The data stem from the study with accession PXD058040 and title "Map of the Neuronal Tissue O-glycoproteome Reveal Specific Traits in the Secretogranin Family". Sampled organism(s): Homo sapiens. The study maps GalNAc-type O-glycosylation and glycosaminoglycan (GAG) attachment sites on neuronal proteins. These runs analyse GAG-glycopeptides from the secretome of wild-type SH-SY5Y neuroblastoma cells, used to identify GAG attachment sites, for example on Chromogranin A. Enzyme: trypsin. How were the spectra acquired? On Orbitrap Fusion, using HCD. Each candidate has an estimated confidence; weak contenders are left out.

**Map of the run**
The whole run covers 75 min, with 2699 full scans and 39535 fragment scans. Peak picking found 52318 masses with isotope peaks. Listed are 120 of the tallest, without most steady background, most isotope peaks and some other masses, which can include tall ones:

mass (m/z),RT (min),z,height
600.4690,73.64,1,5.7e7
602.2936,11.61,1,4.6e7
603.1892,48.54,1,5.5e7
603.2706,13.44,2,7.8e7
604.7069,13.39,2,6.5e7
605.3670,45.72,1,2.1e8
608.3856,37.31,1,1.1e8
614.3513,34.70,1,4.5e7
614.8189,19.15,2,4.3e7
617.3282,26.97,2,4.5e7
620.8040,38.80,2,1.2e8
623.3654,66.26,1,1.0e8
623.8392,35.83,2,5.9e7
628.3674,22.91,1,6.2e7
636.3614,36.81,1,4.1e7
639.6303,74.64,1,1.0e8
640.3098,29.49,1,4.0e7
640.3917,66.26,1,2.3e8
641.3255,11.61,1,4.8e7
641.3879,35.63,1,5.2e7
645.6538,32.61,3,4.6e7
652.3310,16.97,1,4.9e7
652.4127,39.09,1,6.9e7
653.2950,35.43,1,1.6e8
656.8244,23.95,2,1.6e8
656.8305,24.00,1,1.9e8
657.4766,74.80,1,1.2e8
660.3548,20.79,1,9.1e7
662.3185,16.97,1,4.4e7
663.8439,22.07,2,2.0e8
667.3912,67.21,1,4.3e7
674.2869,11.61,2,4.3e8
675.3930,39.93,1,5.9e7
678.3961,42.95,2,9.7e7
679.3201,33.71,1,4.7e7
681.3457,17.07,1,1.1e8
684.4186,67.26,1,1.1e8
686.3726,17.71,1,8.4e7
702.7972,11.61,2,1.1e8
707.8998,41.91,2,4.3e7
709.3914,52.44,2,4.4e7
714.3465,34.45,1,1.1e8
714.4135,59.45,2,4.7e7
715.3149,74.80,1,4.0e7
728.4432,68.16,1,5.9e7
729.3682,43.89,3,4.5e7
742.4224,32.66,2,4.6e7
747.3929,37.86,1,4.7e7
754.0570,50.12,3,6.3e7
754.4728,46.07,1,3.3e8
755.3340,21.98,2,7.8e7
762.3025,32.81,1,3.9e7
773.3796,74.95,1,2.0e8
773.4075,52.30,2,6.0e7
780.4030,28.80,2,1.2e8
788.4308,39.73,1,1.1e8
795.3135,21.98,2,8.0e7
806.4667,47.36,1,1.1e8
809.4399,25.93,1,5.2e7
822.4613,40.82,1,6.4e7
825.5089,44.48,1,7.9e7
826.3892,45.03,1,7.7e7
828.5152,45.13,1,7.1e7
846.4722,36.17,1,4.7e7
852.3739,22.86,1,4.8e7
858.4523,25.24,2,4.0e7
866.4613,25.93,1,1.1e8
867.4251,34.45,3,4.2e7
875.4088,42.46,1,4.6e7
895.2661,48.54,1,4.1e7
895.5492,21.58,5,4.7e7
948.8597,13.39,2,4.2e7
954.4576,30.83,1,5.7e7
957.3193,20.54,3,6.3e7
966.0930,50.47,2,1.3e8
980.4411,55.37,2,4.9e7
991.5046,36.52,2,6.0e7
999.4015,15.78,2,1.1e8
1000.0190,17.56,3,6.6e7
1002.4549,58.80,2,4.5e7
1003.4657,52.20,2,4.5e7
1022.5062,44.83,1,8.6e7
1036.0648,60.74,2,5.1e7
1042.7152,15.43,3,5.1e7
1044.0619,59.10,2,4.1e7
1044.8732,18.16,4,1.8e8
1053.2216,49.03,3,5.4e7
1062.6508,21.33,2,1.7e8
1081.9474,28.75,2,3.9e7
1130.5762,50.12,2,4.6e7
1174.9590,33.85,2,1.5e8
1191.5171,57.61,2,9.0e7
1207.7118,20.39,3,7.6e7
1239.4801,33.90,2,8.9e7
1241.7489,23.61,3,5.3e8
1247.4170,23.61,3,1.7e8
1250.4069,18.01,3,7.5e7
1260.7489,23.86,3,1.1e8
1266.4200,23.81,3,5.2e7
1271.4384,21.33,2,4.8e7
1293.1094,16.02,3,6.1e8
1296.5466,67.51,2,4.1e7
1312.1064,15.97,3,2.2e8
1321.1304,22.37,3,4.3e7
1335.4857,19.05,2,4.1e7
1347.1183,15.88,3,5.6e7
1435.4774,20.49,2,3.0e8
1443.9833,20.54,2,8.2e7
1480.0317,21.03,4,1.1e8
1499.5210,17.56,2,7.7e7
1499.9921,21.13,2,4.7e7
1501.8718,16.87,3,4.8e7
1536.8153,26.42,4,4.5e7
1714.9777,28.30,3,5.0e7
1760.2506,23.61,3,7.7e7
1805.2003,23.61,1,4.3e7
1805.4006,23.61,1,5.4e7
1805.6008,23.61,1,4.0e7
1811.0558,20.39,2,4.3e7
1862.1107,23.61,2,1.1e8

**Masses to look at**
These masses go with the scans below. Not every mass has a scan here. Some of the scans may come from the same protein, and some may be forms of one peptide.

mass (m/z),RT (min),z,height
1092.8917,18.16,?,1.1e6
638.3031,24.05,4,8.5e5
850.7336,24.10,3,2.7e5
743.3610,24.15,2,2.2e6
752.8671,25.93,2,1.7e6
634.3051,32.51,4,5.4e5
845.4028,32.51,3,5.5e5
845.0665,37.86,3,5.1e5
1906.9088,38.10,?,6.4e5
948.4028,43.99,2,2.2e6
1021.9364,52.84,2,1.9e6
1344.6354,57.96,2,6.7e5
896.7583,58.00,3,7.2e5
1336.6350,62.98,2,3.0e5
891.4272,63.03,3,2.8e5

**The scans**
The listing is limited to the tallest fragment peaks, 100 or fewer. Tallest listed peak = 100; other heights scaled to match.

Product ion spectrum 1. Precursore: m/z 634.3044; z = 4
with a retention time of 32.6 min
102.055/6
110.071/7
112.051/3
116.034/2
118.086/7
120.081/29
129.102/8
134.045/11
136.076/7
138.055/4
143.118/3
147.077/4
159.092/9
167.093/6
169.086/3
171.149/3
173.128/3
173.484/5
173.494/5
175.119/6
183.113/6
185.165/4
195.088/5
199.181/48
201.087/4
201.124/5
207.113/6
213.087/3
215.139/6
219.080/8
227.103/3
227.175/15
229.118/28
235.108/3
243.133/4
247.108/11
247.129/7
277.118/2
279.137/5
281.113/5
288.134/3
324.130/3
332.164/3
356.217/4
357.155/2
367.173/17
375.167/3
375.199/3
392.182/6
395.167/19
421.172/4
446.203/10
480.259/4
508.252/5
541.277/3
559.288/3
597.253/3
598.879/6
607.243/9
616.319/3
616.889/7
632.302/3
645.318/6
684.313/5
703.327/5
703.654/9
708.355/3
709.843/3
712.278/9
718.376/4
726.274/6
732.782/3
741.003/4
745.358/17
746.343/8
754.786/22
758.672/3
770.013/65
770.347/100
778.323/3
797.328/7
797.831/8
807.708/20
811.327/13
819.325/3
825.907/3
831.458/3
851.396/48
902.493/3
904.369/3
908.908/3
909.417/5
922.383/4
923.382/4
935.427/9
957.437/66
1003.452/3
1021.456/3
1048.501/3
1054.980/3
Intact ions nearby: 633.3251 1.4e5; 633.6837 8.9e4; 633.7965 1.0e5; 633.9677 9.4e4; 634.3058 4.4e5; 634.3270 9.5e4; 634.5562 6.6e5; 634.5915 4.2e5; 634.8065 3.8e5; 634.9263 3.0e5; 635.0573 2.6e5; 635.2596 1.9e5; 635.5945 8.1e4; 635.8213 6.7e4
Potential peptides:
- LLAEGHPDPDAELQRMEQEAER | 0.99
From: RNA-binding protein 25 (RBM25, P49756)
Assigned peaks: 175.119 (y1); 375.199 (y3); 632.302 (y5); 645.318 (y10^2); 709.843 (y11^2); 745.358 (y12^2); 851.396 (y14^2); 908.908 (y15^2); 957.437 (y16^2); 684.313 (y17^3); 703.327 (y18^3); 746.343 (y19^3); 770.013 (y20^3); 807.708 (y21^3); 227.175 (b2); 199.181 (a2); 324.130 (internal-EGH); 395.167 (internal-AEGH); 102.055 (immonium E); 110.071 (immonium H); 770.347 (y20^3 13C); 909.417 (y15^2 13C)

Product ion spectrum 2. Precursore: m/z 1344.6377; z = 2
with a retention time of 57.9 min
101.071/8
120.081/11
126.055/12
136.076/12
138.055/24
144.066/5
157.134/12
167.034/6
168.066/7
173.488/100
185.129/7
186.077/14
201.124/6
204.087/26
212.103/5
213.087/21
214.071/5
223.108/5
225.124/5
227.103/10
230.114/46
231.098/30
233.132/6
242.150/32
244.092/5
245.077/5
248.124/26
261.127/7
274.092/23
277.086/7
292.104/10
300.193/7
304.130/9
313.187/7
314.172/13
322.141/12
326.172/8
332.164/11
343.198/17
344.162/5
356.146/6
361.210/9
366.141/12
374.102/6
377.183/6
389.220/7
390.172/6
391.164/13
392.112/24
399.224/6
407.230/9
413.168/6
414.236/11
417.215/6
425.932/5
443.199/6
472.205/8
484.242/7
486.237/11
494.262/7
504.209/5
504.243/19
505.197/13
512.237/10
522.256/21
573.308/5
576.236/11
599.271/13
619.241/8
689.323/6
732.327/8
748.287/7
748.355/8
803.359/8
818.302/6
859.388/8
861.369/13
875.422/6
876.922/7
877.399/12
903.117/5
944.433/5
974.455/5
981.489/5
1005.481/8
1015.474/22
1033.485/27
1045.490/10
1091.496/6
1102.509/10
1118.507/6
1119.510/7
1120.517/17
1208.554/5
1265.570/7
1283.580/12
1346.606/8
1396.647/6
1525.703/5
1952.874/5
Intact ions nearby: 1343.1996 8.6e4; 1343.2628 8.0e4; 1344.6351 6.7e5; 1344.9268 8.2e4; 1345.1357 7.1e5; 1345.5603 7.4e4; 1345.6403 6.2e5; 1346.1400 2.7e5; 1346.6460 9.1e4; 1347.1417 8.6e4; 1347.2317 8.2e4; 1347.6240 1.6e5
Potential peptides:
- YGTISPEEGVSYLENLDEM[+15.9949]IALQT | 0.90
From: Secretogranin-3 (SCG3, Q8WXD2)
Assigned peaks: 248.124 (y2); 361.210 (y3); 322.141 (b3); 522.256 (b5); 748.355 (b7); 877.399 (b8); 1033.485 (b10); 1120.517 (b11); 1283.580 (b12); 1396.647 (b13); 1525.703 (b14); 230.114 (y2-H2O); 231.098 (y2-NH3); 343.198 (y3-H2O); 414.236 (y4-H2O); 304.130 (b3-H2O); 417.215 (b4-H2O); 504.243 (b5-H2O); 859.388 (b8-H2O); 1015.474 (b10-H2O); 1102.509 (b11-H2O); 1265.570 (b12-H2O); 494.262 (a5); 313.187 (internal-ALQ); 332.164 (internal-M[+15.9949]IA); 356.146 (internal-PEE); 374.102 (internal-DEM[+15.9949]-H2O); 390.172 (internal-EM[+15.9949]I); 392.112 (internal-DEM[+15.9949]); 399.224 (internal-TISP); 413.168 (internal-PEEG); 472.205 (internal-ENLD); 505.197 (internal-LDEM[+15.9949]); 512.237 (internal-PEEGV); 599.271 (internal-PEEGVS); 101.071 (immonium Q); 136.076 (immonium Y)

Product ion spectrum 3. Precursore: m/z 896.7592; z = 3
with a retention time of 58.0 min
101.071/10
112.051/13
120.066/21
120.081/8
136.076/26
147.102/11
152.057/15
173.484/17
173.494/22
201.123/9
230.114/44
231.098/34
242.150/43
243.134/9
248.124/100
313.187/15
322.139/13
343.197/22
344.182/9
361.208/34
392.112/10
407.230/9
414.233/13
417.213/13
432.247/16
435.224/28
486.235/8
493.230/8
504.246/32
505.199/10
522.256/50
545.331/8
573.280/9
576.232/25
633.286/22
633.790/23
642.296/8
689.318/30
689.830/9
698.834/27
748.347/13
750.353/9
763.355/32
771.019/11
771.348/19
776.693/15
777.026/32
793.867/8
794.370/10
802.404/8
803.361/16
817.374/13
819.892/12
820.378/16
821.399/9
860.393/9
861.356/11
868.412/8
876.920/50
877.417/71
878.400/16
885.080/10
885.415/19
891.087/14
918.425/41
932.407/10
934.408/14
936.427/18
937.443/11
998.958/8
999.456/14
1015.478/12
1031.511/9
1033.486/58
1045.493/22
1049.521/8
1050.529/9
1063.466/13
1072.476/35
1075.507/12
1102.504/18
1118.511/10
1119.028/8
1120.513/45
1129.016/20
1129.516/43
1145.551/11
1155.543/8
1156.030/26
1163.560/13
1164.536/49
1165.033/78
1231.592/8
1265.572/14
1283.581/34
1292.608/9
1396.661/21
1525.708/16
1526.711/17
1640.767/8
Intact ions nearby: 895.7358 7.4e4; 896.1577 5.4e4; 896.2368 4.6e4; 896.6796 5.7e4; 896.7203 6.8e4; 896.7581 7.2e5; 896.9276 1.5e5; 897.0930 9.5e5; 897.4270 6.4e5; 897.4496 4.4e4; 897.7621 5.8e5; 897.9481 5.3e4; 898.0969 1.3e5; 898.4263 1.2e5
The same neutral mass as scan 2, at another charge and at about the same time. Recurring here: that scan's b7, b10, b11, b12, b13, b14, y2 and y3.
Potential peptides:
- YGTISPEEGVSYLENLDEM[+15.9949]IALQT | 0.99
From: Secretogranin-3 (SCG3, Q8WXD2)
Assigned peaks: 120.066 (y1); 248.124 (y2); 361.208 (y3); 432.247 (y4); 545.331 (y5); 821.399 (y7); 936.427 (y8); 1049.521 (y9); 1163.560 (y10); 1292.608 (y11); 322.139 (b3); 435.224 (b4); 522.256 (b5); 748.347 (b7); 934.408 (b9); 1033.486 (b10); 1120.513 (b11); 1283.581 (b12); 1396.661 (b13); 1525.708 (b14); 230.114 (y2-H2O); 231.098 (y2-NH3); 343.197 (y3-H2O); 344.182 (y3-NH3); 414.233 (y4-H2O); 918.425 (y8-H2O); 1031.511 (y9-H2O); 1145.551 (y10-H2O); 417.213 (b4-H2O); 504.246 (b5-H2O); 1015.478 (b10-H2O); 1102.504 (b11-H2O); 1265.572 (b12-H2O); 407.230 (a4); 891.087 (prec-NH3^3); 201.123 (internal-IS); 242.150 (internal-LQ); 243.134 (internal-LE); 313.187 (internal-ALQ); 392.112 (internal-DEM[+15.9949]); 493.230 (internal-SYLE); 505.199 (internal-LDEM[+15.9949]); 101.071 (immonium Q); 136.076 (immonium Y); 1050.529 (y9 13C); 1526.711 (b14 13C)

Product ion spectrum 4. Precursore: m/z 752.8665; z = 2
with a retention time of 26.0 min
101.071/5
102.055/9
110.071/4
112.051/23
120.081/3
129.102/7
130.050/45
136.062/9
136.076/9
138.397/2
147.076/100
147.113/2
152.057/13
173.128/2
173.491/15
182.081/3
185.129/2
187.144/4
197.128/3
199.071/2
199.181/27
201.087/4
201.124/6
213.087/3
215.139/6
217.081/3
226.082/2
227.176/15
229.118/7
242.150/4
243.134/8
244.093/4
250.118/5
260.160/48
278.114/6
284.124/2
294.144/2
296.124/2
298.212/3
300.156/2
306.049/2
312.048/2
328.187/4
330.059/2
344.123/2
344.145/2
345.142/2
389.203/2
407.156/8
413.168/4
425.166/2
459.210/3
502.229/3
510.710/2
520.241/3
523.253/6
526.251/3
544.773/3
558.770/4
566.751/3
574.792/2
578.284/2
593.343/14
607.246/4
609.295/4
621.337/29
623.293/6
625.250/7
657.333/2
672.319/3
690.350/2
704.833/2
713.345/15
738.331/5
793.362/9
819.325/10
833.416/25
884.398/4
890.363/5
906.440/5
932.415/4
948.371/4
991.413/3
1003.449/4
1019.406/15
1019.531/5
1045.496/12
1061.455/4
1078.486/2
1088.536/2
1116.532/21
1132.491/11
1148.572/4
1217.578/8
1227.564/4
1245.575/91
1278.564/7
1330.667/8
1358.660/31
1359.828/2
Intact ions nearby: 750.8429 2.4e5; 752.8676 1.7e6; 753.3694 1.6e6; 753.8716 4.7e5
Potential peptides:
- LLAEGHPDPDAELQ | 0.99
From: RNA-binding protein 25 (RBM25, P49756)
Assigned peaks: 147.076 (y1); 260.160 (y2); 389.203 (y3); 672.319 (y6); 884.398 (y8); 1078.486 (y10); 1278.564 (y12); 227.176 (b2); 298.212 (b3); 621.337 (b6); 833.416 (b8); 1045.496 (b10); 523.253 (b10^2); 1116.532 (b11); 558.770 (b11^2); 1245.575 (b12); 623.293 (b12^2); 1358.660 (b13); 130.050 (y1-NH3); 242.150 (y2-H2O); 243.134 (y2-NH3); 1003.449 (y9-H2O); 502.229 (y9-H2O^2); 1061.455 (y10-NH3); 1227.564 (b12-H2O); 199.181 (a2); 593.343 (a6); 1088.536 (a11); 1217.578 (a12); 1330.667 (a13); 185.129 (internal-LA); 201.087 (internal-AE); 213.087 (internal-PD); 284.124 (internal-PDA); 413.168 (internal-PDAE); 425.166 (internal-PDPD); 526.251 (internal-PDAEL); 625.250 (internal-PDPDAE); 101.071 (immonium Q); 102.055 (immonium E); 110.071 (immonium H)

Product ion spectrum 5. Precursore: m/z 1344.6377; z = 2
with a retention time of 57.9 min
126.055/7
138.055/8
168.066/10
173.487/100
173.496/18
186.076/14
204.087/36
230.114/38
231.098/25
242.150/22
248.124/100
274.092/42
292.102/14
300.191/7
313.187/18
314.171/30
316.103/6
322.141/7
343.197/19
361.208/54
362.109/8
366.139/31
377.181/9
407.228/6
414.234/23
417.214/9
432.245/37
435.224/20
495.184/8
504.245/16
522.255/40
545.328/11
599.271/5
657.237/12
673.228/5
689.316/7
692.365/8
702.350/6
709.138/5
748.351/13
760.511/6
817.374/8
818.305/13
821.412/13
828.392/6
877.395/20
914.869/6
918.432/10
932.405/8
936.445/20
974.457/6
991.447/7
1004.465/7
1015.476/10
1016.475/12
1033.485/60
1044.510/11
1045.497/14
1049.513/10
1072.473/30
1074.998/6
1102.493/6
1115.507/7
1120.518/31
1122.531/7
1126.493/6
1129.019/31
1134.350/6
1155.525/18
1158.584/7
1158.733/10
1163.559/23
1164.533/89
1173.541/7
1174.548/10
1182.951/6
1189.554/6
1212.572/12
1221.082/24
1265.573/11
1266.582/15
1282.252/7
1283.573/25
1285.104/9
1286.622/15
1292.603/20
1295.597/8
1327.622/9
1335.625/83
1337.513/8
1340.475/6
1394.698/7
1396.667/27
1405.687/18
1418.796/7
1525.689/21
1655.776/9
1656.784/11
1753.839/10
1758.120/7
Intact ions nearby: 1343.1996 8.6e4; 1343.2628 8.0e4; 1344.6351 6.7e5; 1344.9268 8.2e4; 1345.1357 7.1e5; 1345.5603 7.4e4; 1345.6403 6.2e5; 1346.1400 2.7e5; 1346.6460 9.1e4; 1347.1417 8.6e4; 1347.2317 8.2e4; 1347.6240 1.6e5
Same precursor as scan 2 and at about the same time. Shared peaks include that scan's b7, b8, b10, b11, b12, b13, y2 and y3.
Potential peptides:
- YGTISPEEGVSYLENLDEM[+15.9949]IALQT | 0.99
From: Secretogranin-3 (SCG3, Q8WXD2)
Assigned peaks: 248.124 (y2); 361.208 (y3); 432.245 (y4); 545.328 (y5); 692.365 (y6); 821.412 (y7); 1049.513 (y9); 1163.559 (y10); 1292.603 (y11); 1405.687 (y12); 1655.776 (y14); 322.141 (b3); 435.224 (b4); 522.255 (b5); 748.351 (b7); 877.395 (b8); 1033.485 (b10); 1120.518 (b11); 1283.573 (b12); 1396.667 (b13); 230.114 (y2-H2O); 231.098 (y2-NH3); 343.197 (y3-H2O); 414.234 (y4-H2O); 918.432 (y8-H2O); 417.214 (b4-H2O); 504.245 (b5-H2O); 1015.476 (b10-H2O); 1102.493 (b11-H2O); 1265.573 (b12-H2O); 407.228 (a4); 1335.625 (prec-H2O^2); 242.150 (internal-LQ); 313.187 (internal-ALQ); 599.271 (internal-PEEGVS); 1016.475 (b10-H2O 13C); 1266.582 (b12-H2O 13C); 1656.784 (y14 13C)

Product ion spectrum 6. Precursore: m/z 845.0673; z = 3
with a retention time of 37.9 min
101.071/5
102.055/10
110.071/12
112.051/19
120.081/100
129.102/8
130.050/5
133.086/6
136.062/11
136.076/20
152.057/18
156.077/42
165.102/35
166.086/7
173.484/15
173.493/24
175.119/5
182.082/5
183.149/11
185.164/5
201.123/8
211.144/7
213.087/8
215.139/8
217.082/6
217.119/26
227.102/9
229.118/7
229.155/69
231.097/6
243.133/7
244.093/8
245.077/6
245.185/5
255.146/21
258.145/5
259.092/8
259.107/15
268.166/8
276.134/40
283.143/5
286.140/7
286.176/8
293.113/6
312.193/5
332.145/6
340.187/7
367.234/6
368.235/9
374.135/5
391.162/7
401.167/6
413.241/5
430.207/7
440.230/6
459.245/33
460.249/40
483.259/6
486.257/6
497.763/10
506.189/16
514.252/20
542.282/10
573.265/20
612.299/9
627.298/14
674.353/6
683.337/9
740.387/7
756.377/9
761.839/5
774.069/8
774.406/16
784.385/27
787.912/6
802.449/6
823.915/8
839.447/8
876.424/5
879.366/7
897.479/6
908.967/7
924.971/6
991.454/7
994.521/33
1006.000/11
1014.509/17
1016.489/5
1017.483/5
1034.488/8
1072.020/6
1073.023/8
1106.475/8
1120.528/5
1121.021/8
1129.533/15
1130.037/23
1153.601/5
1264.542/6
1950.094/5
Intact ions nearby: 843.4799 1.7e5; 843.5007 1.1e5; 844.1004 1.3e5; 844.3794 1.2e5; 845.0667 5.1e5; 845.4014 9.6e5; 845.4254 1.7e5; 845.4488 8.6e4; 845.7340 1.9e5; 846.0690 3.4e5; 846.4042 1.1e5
Potential peptides:
- FQDDPDGLHQLDGTPLTAEDIVH | 0.99
From: Secretogranin-3 (SCG3, Q8WXD2)
Assigned peaks: 156.077 (y1); 255.146 (y2); 483.259 (y4); 612.299 (y5); 683.337 (y6); 784.385 (y7); 994.521 (y9); 497.763 (y9^2); 1014.509 (y19^2); 1072.020 (y20^2); 1129.533 (y21^2); 276.134 (b2); 391.162 (b3); 506.189 (b4); 440.230 (y8-H2O^2); 1006.000 (y19-NH3^2); 1120.528 (y21-H2O^2); 1121.021 (y21-NH3^2); 259.107 (b2-NH3); 374.135 (b3-NH3); 268.166 (internal-LTA-H2O); 286.140 (internal-DGL); 286.176 (internal-LTA); 312.193 (internal-TPL); 413.241 (internal-TPLT); 627.298 (internal-PLTAED); 101.071 (immonium Q); 102.055 (immonium E); 110.071 (immonium H); 120.081 (immonium F); 1130.037 (y21^2 13C)

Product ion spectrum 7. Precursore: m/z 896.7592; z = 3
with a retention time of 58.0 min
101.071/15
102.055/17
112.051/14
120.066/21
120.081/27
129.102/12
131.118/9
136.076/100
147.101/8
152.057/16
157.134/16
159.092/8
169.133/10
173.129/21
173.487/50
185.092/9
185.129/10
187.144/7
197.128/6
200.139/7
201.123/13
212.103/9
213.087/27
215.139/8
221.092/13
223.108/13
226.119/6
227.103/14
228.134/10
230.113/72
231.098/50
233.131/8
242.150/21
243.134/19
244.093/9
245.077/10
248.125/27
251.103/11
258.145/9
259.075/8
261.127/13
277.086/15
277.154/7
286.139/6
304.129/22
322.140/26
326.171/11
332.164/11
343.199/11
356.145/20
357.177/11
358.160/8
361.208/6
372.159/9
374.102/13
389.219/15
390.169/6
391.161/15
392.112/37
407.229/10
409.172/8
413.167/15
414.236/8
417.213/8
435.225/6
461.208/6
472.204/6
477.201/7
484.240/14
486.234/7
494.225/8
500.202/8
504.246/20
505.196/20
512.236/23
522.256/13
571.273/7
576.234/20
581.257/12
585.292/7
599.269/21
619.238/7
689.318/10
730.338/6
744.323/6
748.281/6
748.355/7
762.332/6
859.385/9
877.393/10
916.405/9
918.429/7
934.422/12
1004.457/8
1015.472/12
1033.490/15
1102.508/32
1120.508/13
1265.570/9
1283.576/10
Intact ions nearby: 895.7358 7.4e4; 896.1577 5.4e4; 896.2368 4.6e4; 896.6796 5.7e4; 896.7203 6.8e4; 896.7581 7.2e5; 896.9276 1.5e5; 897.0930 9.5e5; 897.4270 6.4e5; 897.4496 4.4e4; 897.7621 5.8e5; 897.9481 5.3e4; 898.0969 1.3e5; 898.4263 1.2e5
Same precursor as scan 3 and at about the same time. The peaks in common include scan 3's b7, b9, b10, b11, b12, y1, y2 and y3.
Potential peptides:
- YGTISPEEGVSYLENLDEM[+15.9949]IALQT | 0.99
From: Secretogranin-3 (SCG3, Q8WXD2)
Assigned peaks: 120.066 (y1); 248.125 (y2); 361.208 (y3); 221.092 (b2); 322.140 (b3); 435.225 (b4); 522.256 (b5); 748.355 (b7); 877.393 (b8); 934.422 (b9); 1033.490 (b10); 1120.508 (b11); 1283.576 (b12); 102.055 (y1-H2O); 230.113 (y2-H2O); 231.098 (y2-NH3); 343.199 (y3-H2O); 414.236 (y4-H2O); 918.429 (y8-H2O); 304.129 (b3-H2O); 417.213 (b4-H2O); 504.246 (b5-H2O); 730.338 (b7-H2O); 859.385 (b8-H2O); 916.405 (b9-H2O); 1015.472 (b10-H2O); 1102.508 (b11-H2O); 1265.570 (b12-H2O); 407.229 (a4); 286.139 (internal-EGV); 332.164 (internal-M[+15.9949]IA); 356.145 (internal-PEE); 357.177 (internal-LEN); 358.160 (internal-LDE); 372.159 (internal-EM[+15.9949]I-H2O); 374.102 (internal-DEM[+15.9949]-H2O); 390.169 (internal-EM[+15.9949]I); 392.112 (internal-DEM[+15.9949]); 413.167 (internal-PEEG); 461.208 (internal-EM[+15.9949]IA); 472.204 (internal-ENLD); 505.196 (internal-LDEM[+15.9949]); 512.236 (internal-PEEGV); 599.269 (internal-PEEGVS); 101.071 (immonium Q); 136.076 (immonium Y)

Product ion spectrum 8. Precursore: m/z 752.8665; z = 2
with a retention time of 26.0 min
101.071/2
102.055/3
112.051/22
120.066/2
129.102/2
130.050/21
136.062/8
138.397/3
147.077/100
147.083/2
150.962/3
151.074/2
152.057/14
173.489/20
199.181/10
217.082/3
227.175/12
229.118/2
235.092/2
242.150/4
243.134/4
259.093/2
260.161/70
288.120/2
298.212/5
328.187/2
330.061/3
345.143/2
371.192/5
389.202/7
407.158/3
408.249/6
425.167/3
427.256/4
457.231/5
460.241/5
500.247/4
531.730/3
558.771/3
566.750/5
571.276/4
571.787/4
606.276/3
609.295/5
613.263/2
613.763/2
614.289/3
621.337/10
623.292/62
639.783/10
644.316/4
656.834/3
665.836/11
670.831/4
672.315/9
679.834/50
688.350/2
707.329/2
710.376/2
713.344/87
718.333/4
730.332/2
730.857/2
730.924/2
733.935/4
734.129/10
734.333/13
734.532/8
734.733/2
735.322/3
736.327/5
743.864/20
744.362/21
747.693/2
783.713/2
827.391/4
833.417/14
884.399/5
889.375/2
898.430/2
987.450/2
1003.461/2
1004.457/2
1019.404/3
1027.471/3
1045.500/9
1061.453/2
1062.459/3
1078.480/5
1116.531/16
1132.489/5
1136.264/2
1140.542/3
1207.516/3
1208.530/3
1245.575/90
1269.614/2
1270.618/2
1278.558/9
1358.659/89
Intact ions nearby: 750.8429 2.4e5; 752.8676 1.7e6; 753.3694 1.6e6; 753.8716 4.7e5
The same precursor as scan 4 and at about the same time. The peaks in common include scan 4's b13, y1, y2, y3, y6, y8, y10 and y12.
Potential peptides:
- LLAEGHPDPDAELQ | 0.99
From: RNA-binding protein 25 (RBM25, P49756)
Assigned peaks: 147.077 (y1); 260.161 (y2); 389.202 (y3); 460.241 (y4); 672.315 (y6); 884.399 (y8); 1078.480 (y10); 1207.516 (y11); 1278.558 (y12); 639.783 (y12^2); 227.175 (b2); 298.212 (b3); 427.256 (b4); 621.337 (b6); 833.417 (b8); 1045.500 (b10); 1116.531 (b11); 558.771 (b11^2); 1245.575 (b12); 623.292 (b12^2); 1358.659 (b13); 679.834 (b13^2); 130.050 (y1-NH3); 242.150 (y2-H2O); 243.134 (y2-NH3); 371.192 (y3-H2O); 1061.453 (y10-NH3); 614.289 (b12-H2O^2); 670.831 (b13-H2O^2); 199.181 (a2); 743.864 (prec-H2O^2); 744.362 (prec-NH3^2); 425.167 (internal-PDPD); 101.071 (immonium Q); 102.055 (immonium E)

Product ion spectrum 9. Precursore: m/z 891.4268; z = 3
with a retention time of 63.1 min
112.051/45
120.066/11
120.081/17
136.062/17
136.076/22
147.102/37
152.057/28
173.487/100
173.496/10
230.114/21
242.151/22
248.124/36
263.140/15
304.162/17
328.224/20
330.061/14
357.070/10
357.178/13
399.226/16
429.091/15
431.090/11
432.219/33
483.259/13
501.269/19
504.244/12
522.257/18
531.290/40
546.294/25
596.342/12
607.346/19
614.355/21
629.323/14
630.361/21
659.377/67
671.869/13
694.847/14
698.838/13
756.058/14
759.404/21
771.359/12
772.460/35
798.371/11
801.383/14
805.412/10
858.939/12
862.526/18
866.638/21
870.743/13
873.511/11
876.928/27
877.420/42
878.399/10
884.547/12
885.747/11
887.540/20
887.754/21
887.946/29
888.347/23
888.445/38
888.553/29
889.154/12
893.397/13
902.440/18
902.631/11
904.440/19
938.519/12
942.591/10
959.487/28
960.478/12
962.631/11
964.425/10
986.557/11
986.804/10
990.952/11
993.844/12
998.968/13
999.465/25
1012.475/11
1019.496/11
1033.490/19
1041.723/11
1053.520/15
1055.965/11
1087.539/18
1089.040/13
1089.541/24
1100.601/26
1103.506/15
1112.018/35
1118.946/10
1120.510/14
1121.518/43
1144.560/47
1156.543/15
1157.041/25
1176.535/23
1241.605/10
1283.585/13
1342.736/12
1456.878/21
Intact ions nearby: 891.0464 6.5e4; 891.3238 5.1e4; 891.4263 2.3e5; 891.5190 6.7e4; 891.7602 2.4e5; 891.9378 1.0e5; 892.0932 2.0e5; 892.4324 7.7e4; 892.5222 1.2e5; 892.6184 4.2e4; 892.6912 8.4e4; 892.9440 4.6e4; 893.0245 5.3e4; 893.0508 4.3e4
Against scan 3, the neutral mass is about 16.00 Da lighter. The peaks in common include that scan's b5, b10, b11, b12, y1 and y2. Shifted by that mass: that scan's y7 to 805.412.
Potential peptides:
- YGTISPEEGVSYLENLDEMIALQT | 0.90
From: Secretogranin-3 (SCG3, Q8WXD2)
Assigned peaks: 120.066 (y1); 248.124 (y2); 805.412 (y7); 522.257 (b5); 1033.490 (b10); 1120.510 (b11); 1283.585 (b12); 230.114 (y2-H2O); 902.440 (y8-H2O); 504.244 (b5-H2O); 885.747 (prec-NH3^3); 136.076 (immonium Y)

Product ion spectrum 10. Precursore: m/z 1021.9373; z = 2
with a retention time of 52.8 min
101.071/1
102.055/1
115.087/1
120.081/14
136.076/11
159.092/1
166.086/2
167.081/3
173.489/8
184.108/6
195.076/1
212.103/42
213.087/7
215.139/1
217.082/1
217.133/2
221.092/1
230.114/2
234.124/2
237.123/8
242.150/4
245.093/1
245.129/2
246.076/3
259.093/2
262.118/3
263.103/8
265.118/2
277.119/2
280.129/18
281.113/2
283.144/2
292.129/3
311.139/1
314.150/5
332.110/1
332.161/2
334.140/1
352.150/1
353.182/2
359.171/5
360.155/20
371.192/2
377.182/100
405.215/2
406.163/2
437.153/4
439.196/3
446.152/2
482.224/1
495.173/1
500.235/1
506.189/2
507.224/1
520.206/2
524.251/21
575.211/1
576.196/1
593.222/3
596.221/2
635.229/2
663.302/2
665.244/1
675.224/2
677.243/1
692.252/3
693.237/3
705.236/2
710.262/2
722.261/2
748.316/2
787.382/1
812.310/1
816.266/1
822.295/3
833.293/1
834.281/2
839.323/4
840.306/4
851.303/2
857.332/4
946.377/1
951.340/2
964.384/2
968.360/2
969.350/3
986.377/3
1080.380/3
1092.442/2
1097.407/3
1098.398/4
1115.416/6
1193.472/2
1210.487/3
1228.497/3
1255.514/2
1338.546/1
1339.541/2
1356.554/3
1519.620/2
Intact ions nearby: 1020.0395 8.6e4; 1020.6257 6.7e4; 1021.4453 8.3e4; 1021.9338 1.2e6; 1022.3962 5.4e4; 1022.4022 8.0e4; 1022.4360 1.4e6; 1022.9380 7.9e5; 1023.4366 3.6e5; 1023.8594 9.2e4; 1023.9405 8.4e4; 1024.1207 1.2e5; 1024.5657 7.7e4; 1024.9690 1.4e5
Potential peptides:
- TYSEDNFEELQYFPNF | 0.99
From: Secretogranin-3 (SCG3, Q8WXD2)
Assigned peaks: 166.086 (y1); 280.129 (y2); 377.182 (y3); 524.251 (y4); 265.118 (b2); 352.150 (b3); 596.221 (b5); 710.262 (b6); 857.332 (b7); 986.377 (b8); 1115.416 (b9); 1228.497 (b10); 1356.554 (b11); 1519.620 (b12); 262.118 (y2-H2O); 263.103 (y2-NH3); 359.171 (y3-H2O); 360.155 (y3-NH3); 507.224 (y4-NH3); 334.140 (b3-H2O); 692.252 (b6-H2O); 693.237 (b6-NH3); 839.323 (b7-H2O); 840.306 (b7-NH3); 968.360 (b8-H2O); 969.350 (b8-NH3); 1097.407 (b9-H2O); 1098.398 (b9-NH3); 1210.487 (b10-H2O); 1338.546 (b11-H2O); 1339.541 (b11-NH3); 237.123 (a2); 184.108 (internal-PN-CO); 212.103 (internal-PN); 217.082 (internal-SE); 217.133 (internal-FP-CO); 242.150 (internal-LQ); 245.129 (internal-FP); 259.093 (internal-EE); 277.119 (internal-FE); 283.144 (internal-YF-CO); 292.129 (internal-QY); 311.139 (internal-YF); 332.110 (internal-SED); 353.182 (internal-ELQ-H2O); 371.192 (internal-ELQ); 405.215 (internal-LQY); 406.163 (internal-FEE); 439.196 (internal-QYF); 446.152 (internal-SEDN); 495.173 (internal-YSED); 500.235 (internal-EELQ); 506.189 (internal-EDNF); 520.206 (internal-NFEE); 101.071 (immonium Q); 102.055 (immonium E); 120.081 (immonium F); 136.076 (immonium Y)

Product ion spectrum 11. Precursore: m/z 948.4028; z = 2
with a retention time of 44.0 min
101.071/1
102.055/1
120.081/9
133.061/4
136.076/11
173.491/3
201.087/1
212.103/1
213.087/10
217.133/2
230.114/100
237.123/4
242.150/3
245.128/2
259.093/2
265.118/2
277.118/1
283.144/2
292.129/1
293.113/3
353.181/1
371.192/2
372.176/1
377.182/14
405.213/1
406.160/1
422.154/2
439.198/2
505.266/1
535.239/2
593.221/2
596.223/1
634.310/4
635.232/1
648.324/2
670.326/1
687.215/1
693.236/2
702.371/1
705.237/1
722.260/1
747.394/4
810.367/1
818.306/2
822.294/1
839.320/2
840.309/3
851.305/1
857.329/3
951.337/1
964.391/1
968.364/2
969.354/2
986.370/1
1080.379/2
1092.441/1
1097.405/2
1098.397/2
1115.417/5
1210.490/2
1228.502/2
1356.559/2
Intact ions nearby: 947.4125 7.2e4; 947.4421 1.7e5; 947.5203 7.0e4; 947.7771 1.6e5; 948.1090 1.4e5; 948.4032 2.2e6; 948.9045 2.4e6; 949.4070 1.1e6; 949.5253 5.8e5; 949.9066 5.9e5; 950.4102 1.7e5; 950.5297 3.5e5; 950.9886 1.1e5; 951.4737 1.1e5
Compared with scan 10, this peptide measures about 147.07 Da lighter. Shared peaks include scan 10's b2, b5, b7, b8, b9, b10 and b11. Moved by the same mass: that scan's y2 to 133.061 (y1 here), y3 to 230.114 (y2 here), y4 to 377.182 (y3 here).
Potential peptides:
- TYSEDNFEELQYFPN | 0.99
From: Secretogranin-3 (SCG3, Q8WXD2)
Assigned peaks: 133.061 (y1); 230.114 (y2); 377.182 (y3); 265.118 (b2); 596.223 (b5); 857.329 (b7); 986.370 (b8); 1115.417 (b9); 1228.502 (b10); 1356.559 (b11); 212.103 (y2-H2O); 213.087 (y2-NH3); 693.236 (b6-NH3); 839.320 (b7-H2O); 840.309 (b7-NH3); 968.364 (b8-H2O); 969.354 (b8-NH3); 1097.405 (b9-H2O); 1098.397 (b9-NH3); 1210.490 (b10-H2O); 237.123 (a2); 217.133 (internal-FP-CO); 242.150 (internal-LQ); 245.128 (internal-FP); 259.093 (internal-EE); 277.118 (internal-FE); 292.129 (internal-QY); 353.181 (internal-ELQ-H2O); 371.192 (internal-ELQ); 372.176 (internal-EEL); 405.213 (internal-LQY); 406.160 (internal-FEE); 439.198 (internal-QYF); 101.071 (immonium Q); 102.055 (immonium E); 120.081 (immonium F); 136.076 (immonium Y)

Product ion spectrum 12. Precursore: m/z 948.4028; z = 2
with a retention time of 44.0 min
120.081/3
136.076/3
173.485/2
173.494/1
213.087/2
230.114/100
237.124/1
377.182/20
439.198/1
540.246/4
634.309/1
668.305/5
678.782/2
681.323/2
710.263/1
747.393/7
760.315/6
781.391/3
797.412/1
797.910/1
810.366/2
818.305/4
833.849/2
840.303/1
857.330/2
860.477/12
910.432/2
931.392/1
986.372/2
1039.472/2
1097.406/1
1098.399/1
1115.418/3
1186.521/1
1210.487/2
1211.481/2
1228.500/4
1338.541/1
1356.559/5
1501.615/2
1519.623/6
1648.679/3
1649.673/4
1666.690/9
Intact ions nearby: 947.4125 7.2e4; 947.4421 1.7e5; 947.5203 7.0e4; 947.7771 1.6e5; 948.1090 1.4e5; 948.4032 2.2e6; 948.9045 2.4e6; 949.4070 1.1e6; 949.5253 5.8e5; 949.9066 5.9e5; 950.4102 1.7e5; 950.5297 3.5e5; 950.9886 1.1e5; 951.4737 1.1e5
The same precursor as scan 11 and at about the same time. Shared peaks include that scan's b7, b8, b9, b10, b11, y2 and y3.
Potential peptides:
- TYSEDNFEELQYFPN | 0.99
From: Secretogranin-3 (SCG3, Q8WXD2)
Assigned peaks: 230.114 (y2); 377.182 (y3); 540.246 (y4); 668.305 (y5); 781.391 (y6); 910.432 (y7); 1039.472 (y8); 710.263 (b6); 857.330 (b7); 986.372 (b8); 1115.418 (b9); 1228.500 (b10); 1356.559 (b11); 1519.623 (b12); 1666.690 (b13); 213.087 (y2-NH3); 840.303 (b7-NH3); 1097.406 (b9-H2O); 1098.399 (b9-NH3); 1210.487 (b10-H2O); 1211.481 (b10-NH3); 1338.541 (b11-H2O); 1501.615 (b12-H2O); 1648.679 (b13-H2O); 1649.673 (b13-NH3); 237.124 (a2); 439.198 (internal-QYF); 120.081 (immonium F); 136.076 (immonium Y)

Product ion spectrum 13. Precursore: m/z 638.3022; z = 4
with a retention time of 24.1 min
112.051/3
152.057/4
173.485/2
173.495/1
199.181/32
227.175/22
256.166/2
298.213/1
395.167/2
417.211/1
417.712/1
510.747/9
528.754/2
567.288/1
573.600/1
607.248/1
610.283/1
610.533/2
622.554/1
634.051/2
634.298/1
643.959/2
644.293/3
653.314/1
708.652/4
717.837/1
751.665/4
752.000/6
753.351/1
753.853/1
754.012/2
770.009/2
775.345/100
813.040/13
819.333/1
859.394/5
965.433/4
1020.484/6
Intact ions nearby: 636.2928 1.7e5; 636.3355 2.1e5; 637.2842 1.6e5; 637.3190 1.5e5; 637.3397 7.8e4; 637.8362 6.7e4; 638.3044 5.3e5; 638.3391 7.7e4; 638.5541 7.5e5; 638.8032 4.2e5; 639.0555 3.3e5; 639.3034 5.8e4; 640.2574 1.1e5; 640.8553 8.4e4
Relative to scan 1, this peptide measures about 15.99 Da heavier. Recurring here: that scan's b2. Shifted by that mass, divided by the ion's charge: scan 1's y10^2 to 653.314, y11^2 to 717.837, y12^2 to 753.351, y14^2 to 859.394, y16^2 to 965.433.
Potential peptides:
- LLAEGHPDPDAELQRM[+15.9949]EQEAER | 0.90
From: RNA-binding protein 25 (RBM25, P49756)
Assigned peaks: 653.314 (y10^2); 717.837 (y11^2); 753.351 (y12^2); 859.394 (y14^2); 965.433 (y16^2); 643.959 (y16^3); 708.652 (y18^3); 751.665 (y19^3); 775.345 (y20^3); 813.040 (y21^3); 227.175 (b2); 298.213 (b3); 417.211 (b8^2); 199.181 (a2); 634.051 (prec-NH3^4); 395.167 (internal-AEGH); 417.712 (b8^2 13C); 634.298 (prec-NH3^4 13C); 644.293 (y16^3 13C); 752.000 (y19^3 13C); 753.853 (y12^2 13C)

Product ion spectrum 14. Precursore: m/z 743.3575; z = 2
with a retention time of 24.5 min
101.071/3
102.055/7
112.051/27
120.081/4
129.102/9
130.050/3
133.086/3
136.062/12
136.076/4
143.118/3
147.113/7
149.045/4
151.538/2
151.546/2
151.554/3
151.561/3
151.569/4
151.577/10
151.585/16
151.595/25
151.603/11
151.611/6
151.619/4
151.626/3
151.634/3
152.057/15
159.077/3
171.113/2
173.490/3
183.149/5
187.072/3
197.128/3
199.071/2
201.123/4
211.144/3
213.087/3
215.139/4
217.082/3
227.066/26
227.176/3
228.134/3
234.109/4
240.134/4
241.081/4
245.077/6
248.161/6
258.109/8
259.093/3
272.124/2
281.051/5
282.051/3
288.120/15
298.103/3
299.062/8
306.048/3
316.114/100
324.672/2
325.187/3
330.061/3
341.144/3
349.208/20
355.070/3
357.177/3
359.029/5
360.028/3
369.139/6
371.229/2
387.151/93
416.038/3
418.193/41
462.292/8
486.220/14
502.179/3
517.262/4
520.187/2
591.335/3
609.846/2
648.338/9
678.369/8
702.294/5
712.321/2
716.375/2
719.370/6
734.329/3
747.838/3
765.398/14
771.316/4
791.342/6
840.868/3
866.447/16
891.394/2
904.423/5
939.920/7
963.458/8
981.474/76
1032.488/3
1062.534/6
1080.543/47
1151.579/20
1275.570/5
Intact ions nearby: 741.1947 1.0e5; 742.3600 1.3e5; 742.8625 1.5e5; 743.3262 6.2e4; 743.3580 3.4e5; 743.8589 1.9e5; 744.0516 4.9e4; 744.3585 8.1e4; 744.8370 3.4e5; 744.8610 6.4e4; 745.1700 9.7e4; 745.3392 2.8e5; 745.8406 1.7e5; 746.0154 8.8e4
Potential peptides:
- PLNEQIAEAEEDK | 0.45
- something else | 0.55
From: Secretogranin-3 (SCG3, Q8WXD2), if the peptide is right
Assigned peaks: 147.113 (y1); 791.342 (y7); 904.423 (y8); 1032.488 (y9); 1275.570 (y11); 211.144 (b2); 325.187 (b3); 129.102 (y1-H2O); 702.294 (y6-H2O); 183.149 (a2); 101.071 (immonium Q); 102.055 (immonium E)

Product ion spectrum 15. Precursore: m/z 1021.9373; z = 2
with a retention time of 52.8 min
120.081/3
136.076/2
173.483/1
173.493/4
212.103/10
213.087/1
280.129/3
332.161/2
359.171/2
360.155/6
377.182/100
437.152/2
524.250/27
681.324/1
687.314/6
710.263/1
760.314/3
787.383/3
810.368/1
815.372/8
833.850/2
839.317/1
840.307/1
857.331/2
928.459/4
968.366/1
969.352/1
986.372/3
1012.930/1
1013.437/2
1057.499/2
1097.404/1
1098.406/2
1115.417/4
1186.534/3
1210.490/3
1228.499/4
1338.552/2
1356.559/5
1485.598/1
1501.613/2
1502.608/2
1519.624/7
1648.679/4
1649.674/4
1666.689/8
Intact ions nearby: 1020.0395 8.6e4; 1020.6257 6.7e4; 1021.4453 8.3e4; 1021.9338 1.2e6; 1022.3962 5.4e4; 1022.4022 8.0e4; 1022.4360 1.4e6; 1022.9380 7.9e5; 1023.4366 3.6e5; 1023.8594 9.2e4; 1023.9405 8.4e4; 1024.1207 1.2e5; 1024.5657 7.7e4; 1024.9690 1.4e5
Same precursor as scan 10 and at about the same time. The peaks in common include scan 10's b8, b9, b10, b11, b12, y2, y3 and y4.
Potential peptides:
- TYSEDNFEELQYFPNF | 0.99
From: Secretogranin-3 (SCG3, Q8WXD2)
Assigned peaks: 280.129 (y2); 377.182 (y3); 524.250 (y4); 687.314 (y5); 815.372 (y6); 928.459 (y7); 1057.499 (y8); 1186.534 (y9); 710.263 (b6); 857.331 (b7); 986.372 (b8); 1115.417 (b9); 1228.499 (b10); 1356.559 (b11); 1519.624 (b12); 1666.689 (b13); 359.171 (y3-H2O); 360.155 (y3-NH3); 839.317 (b7-H2O); 840.307 (b7-NH3); 968.366 (b8-H2O); 969.352 (b8-NH3); 1097.404 (b9-H2O); 1210.490 (b10-H2O); 1338.552 (b11-H2O); 1501.613 (b12-H2O); 1502.608 (b12-NH3); 1648.679 (b13-H2O); 1649.674 (b13-NH3); 1012.930 (prec-H2O^2); 212.103 (internal-PN); 120.081 (immonium F); 136.076 (immonium Y); 1013.437 (prec-H2O^2 13C); 1098.406 (b9-H2O 13C)

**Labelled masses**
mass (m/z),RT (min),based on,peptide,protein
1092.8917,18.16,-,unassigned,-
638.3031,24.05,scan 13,LLAEGHPDPDAELQRM[+15.9949]EQEAER,RBM25
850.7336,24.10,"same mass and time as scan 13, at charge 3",LLAEGHPDPDAELQRM[+15.9949]EQEAER,RBM25
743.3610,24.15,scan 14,PLNEQIAEAEEDK (only a guess),"SCG3, if the peptide is right"
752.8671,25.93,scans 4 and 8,LLAEGHPDPDAELQ,RBM25
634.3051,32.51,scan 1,LLAEGHPDPDAELQRMEQEAER,RBM25
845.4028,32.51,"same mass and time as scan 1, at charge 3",LLAEGHPDPDAELQRMEQEAER,RBM25
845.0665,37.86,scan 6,FQDDPDGLHQLDGTPLTAEDIVH,SCG3
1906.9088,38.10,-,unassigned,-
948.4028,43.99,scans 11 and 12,TYSEDNFEELQYFPN,SCG3
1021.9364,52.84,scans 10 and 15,TYSEDNFEELQYFPNF,SCG3
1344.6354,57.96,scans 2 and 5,YGTISPEEGVSYLENLDEM[+15.9949]IALQT,SCG3
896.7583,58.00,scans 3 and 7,YGTISPEEGVSYLENLDEM[+15.9949]IALQT,SCG3
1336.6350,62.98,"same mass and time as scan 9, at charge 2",YGTISPEEGVSYLENLDEMIALQT,SCG3
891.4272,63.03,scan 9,YGTISPEEGVSYLENLDEMIALQT,SCG3

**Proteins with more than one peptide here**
- Scans 1, 4, 8 and 13: 2 peptides of RNA-binding protein 25 (RBM25, P49756). These scans cover residues 550-571 of its 843 residues.
- Scans 2, 3, 5, 6, 7, 9, 10, 11, 12 and 15: 4 peptides of Secretogranin-3 (SCG3, Q8WXD2). These scans cover residues 131-153, 265-280 and 316-339 of its 468 residues. Scan 14 may belong here too.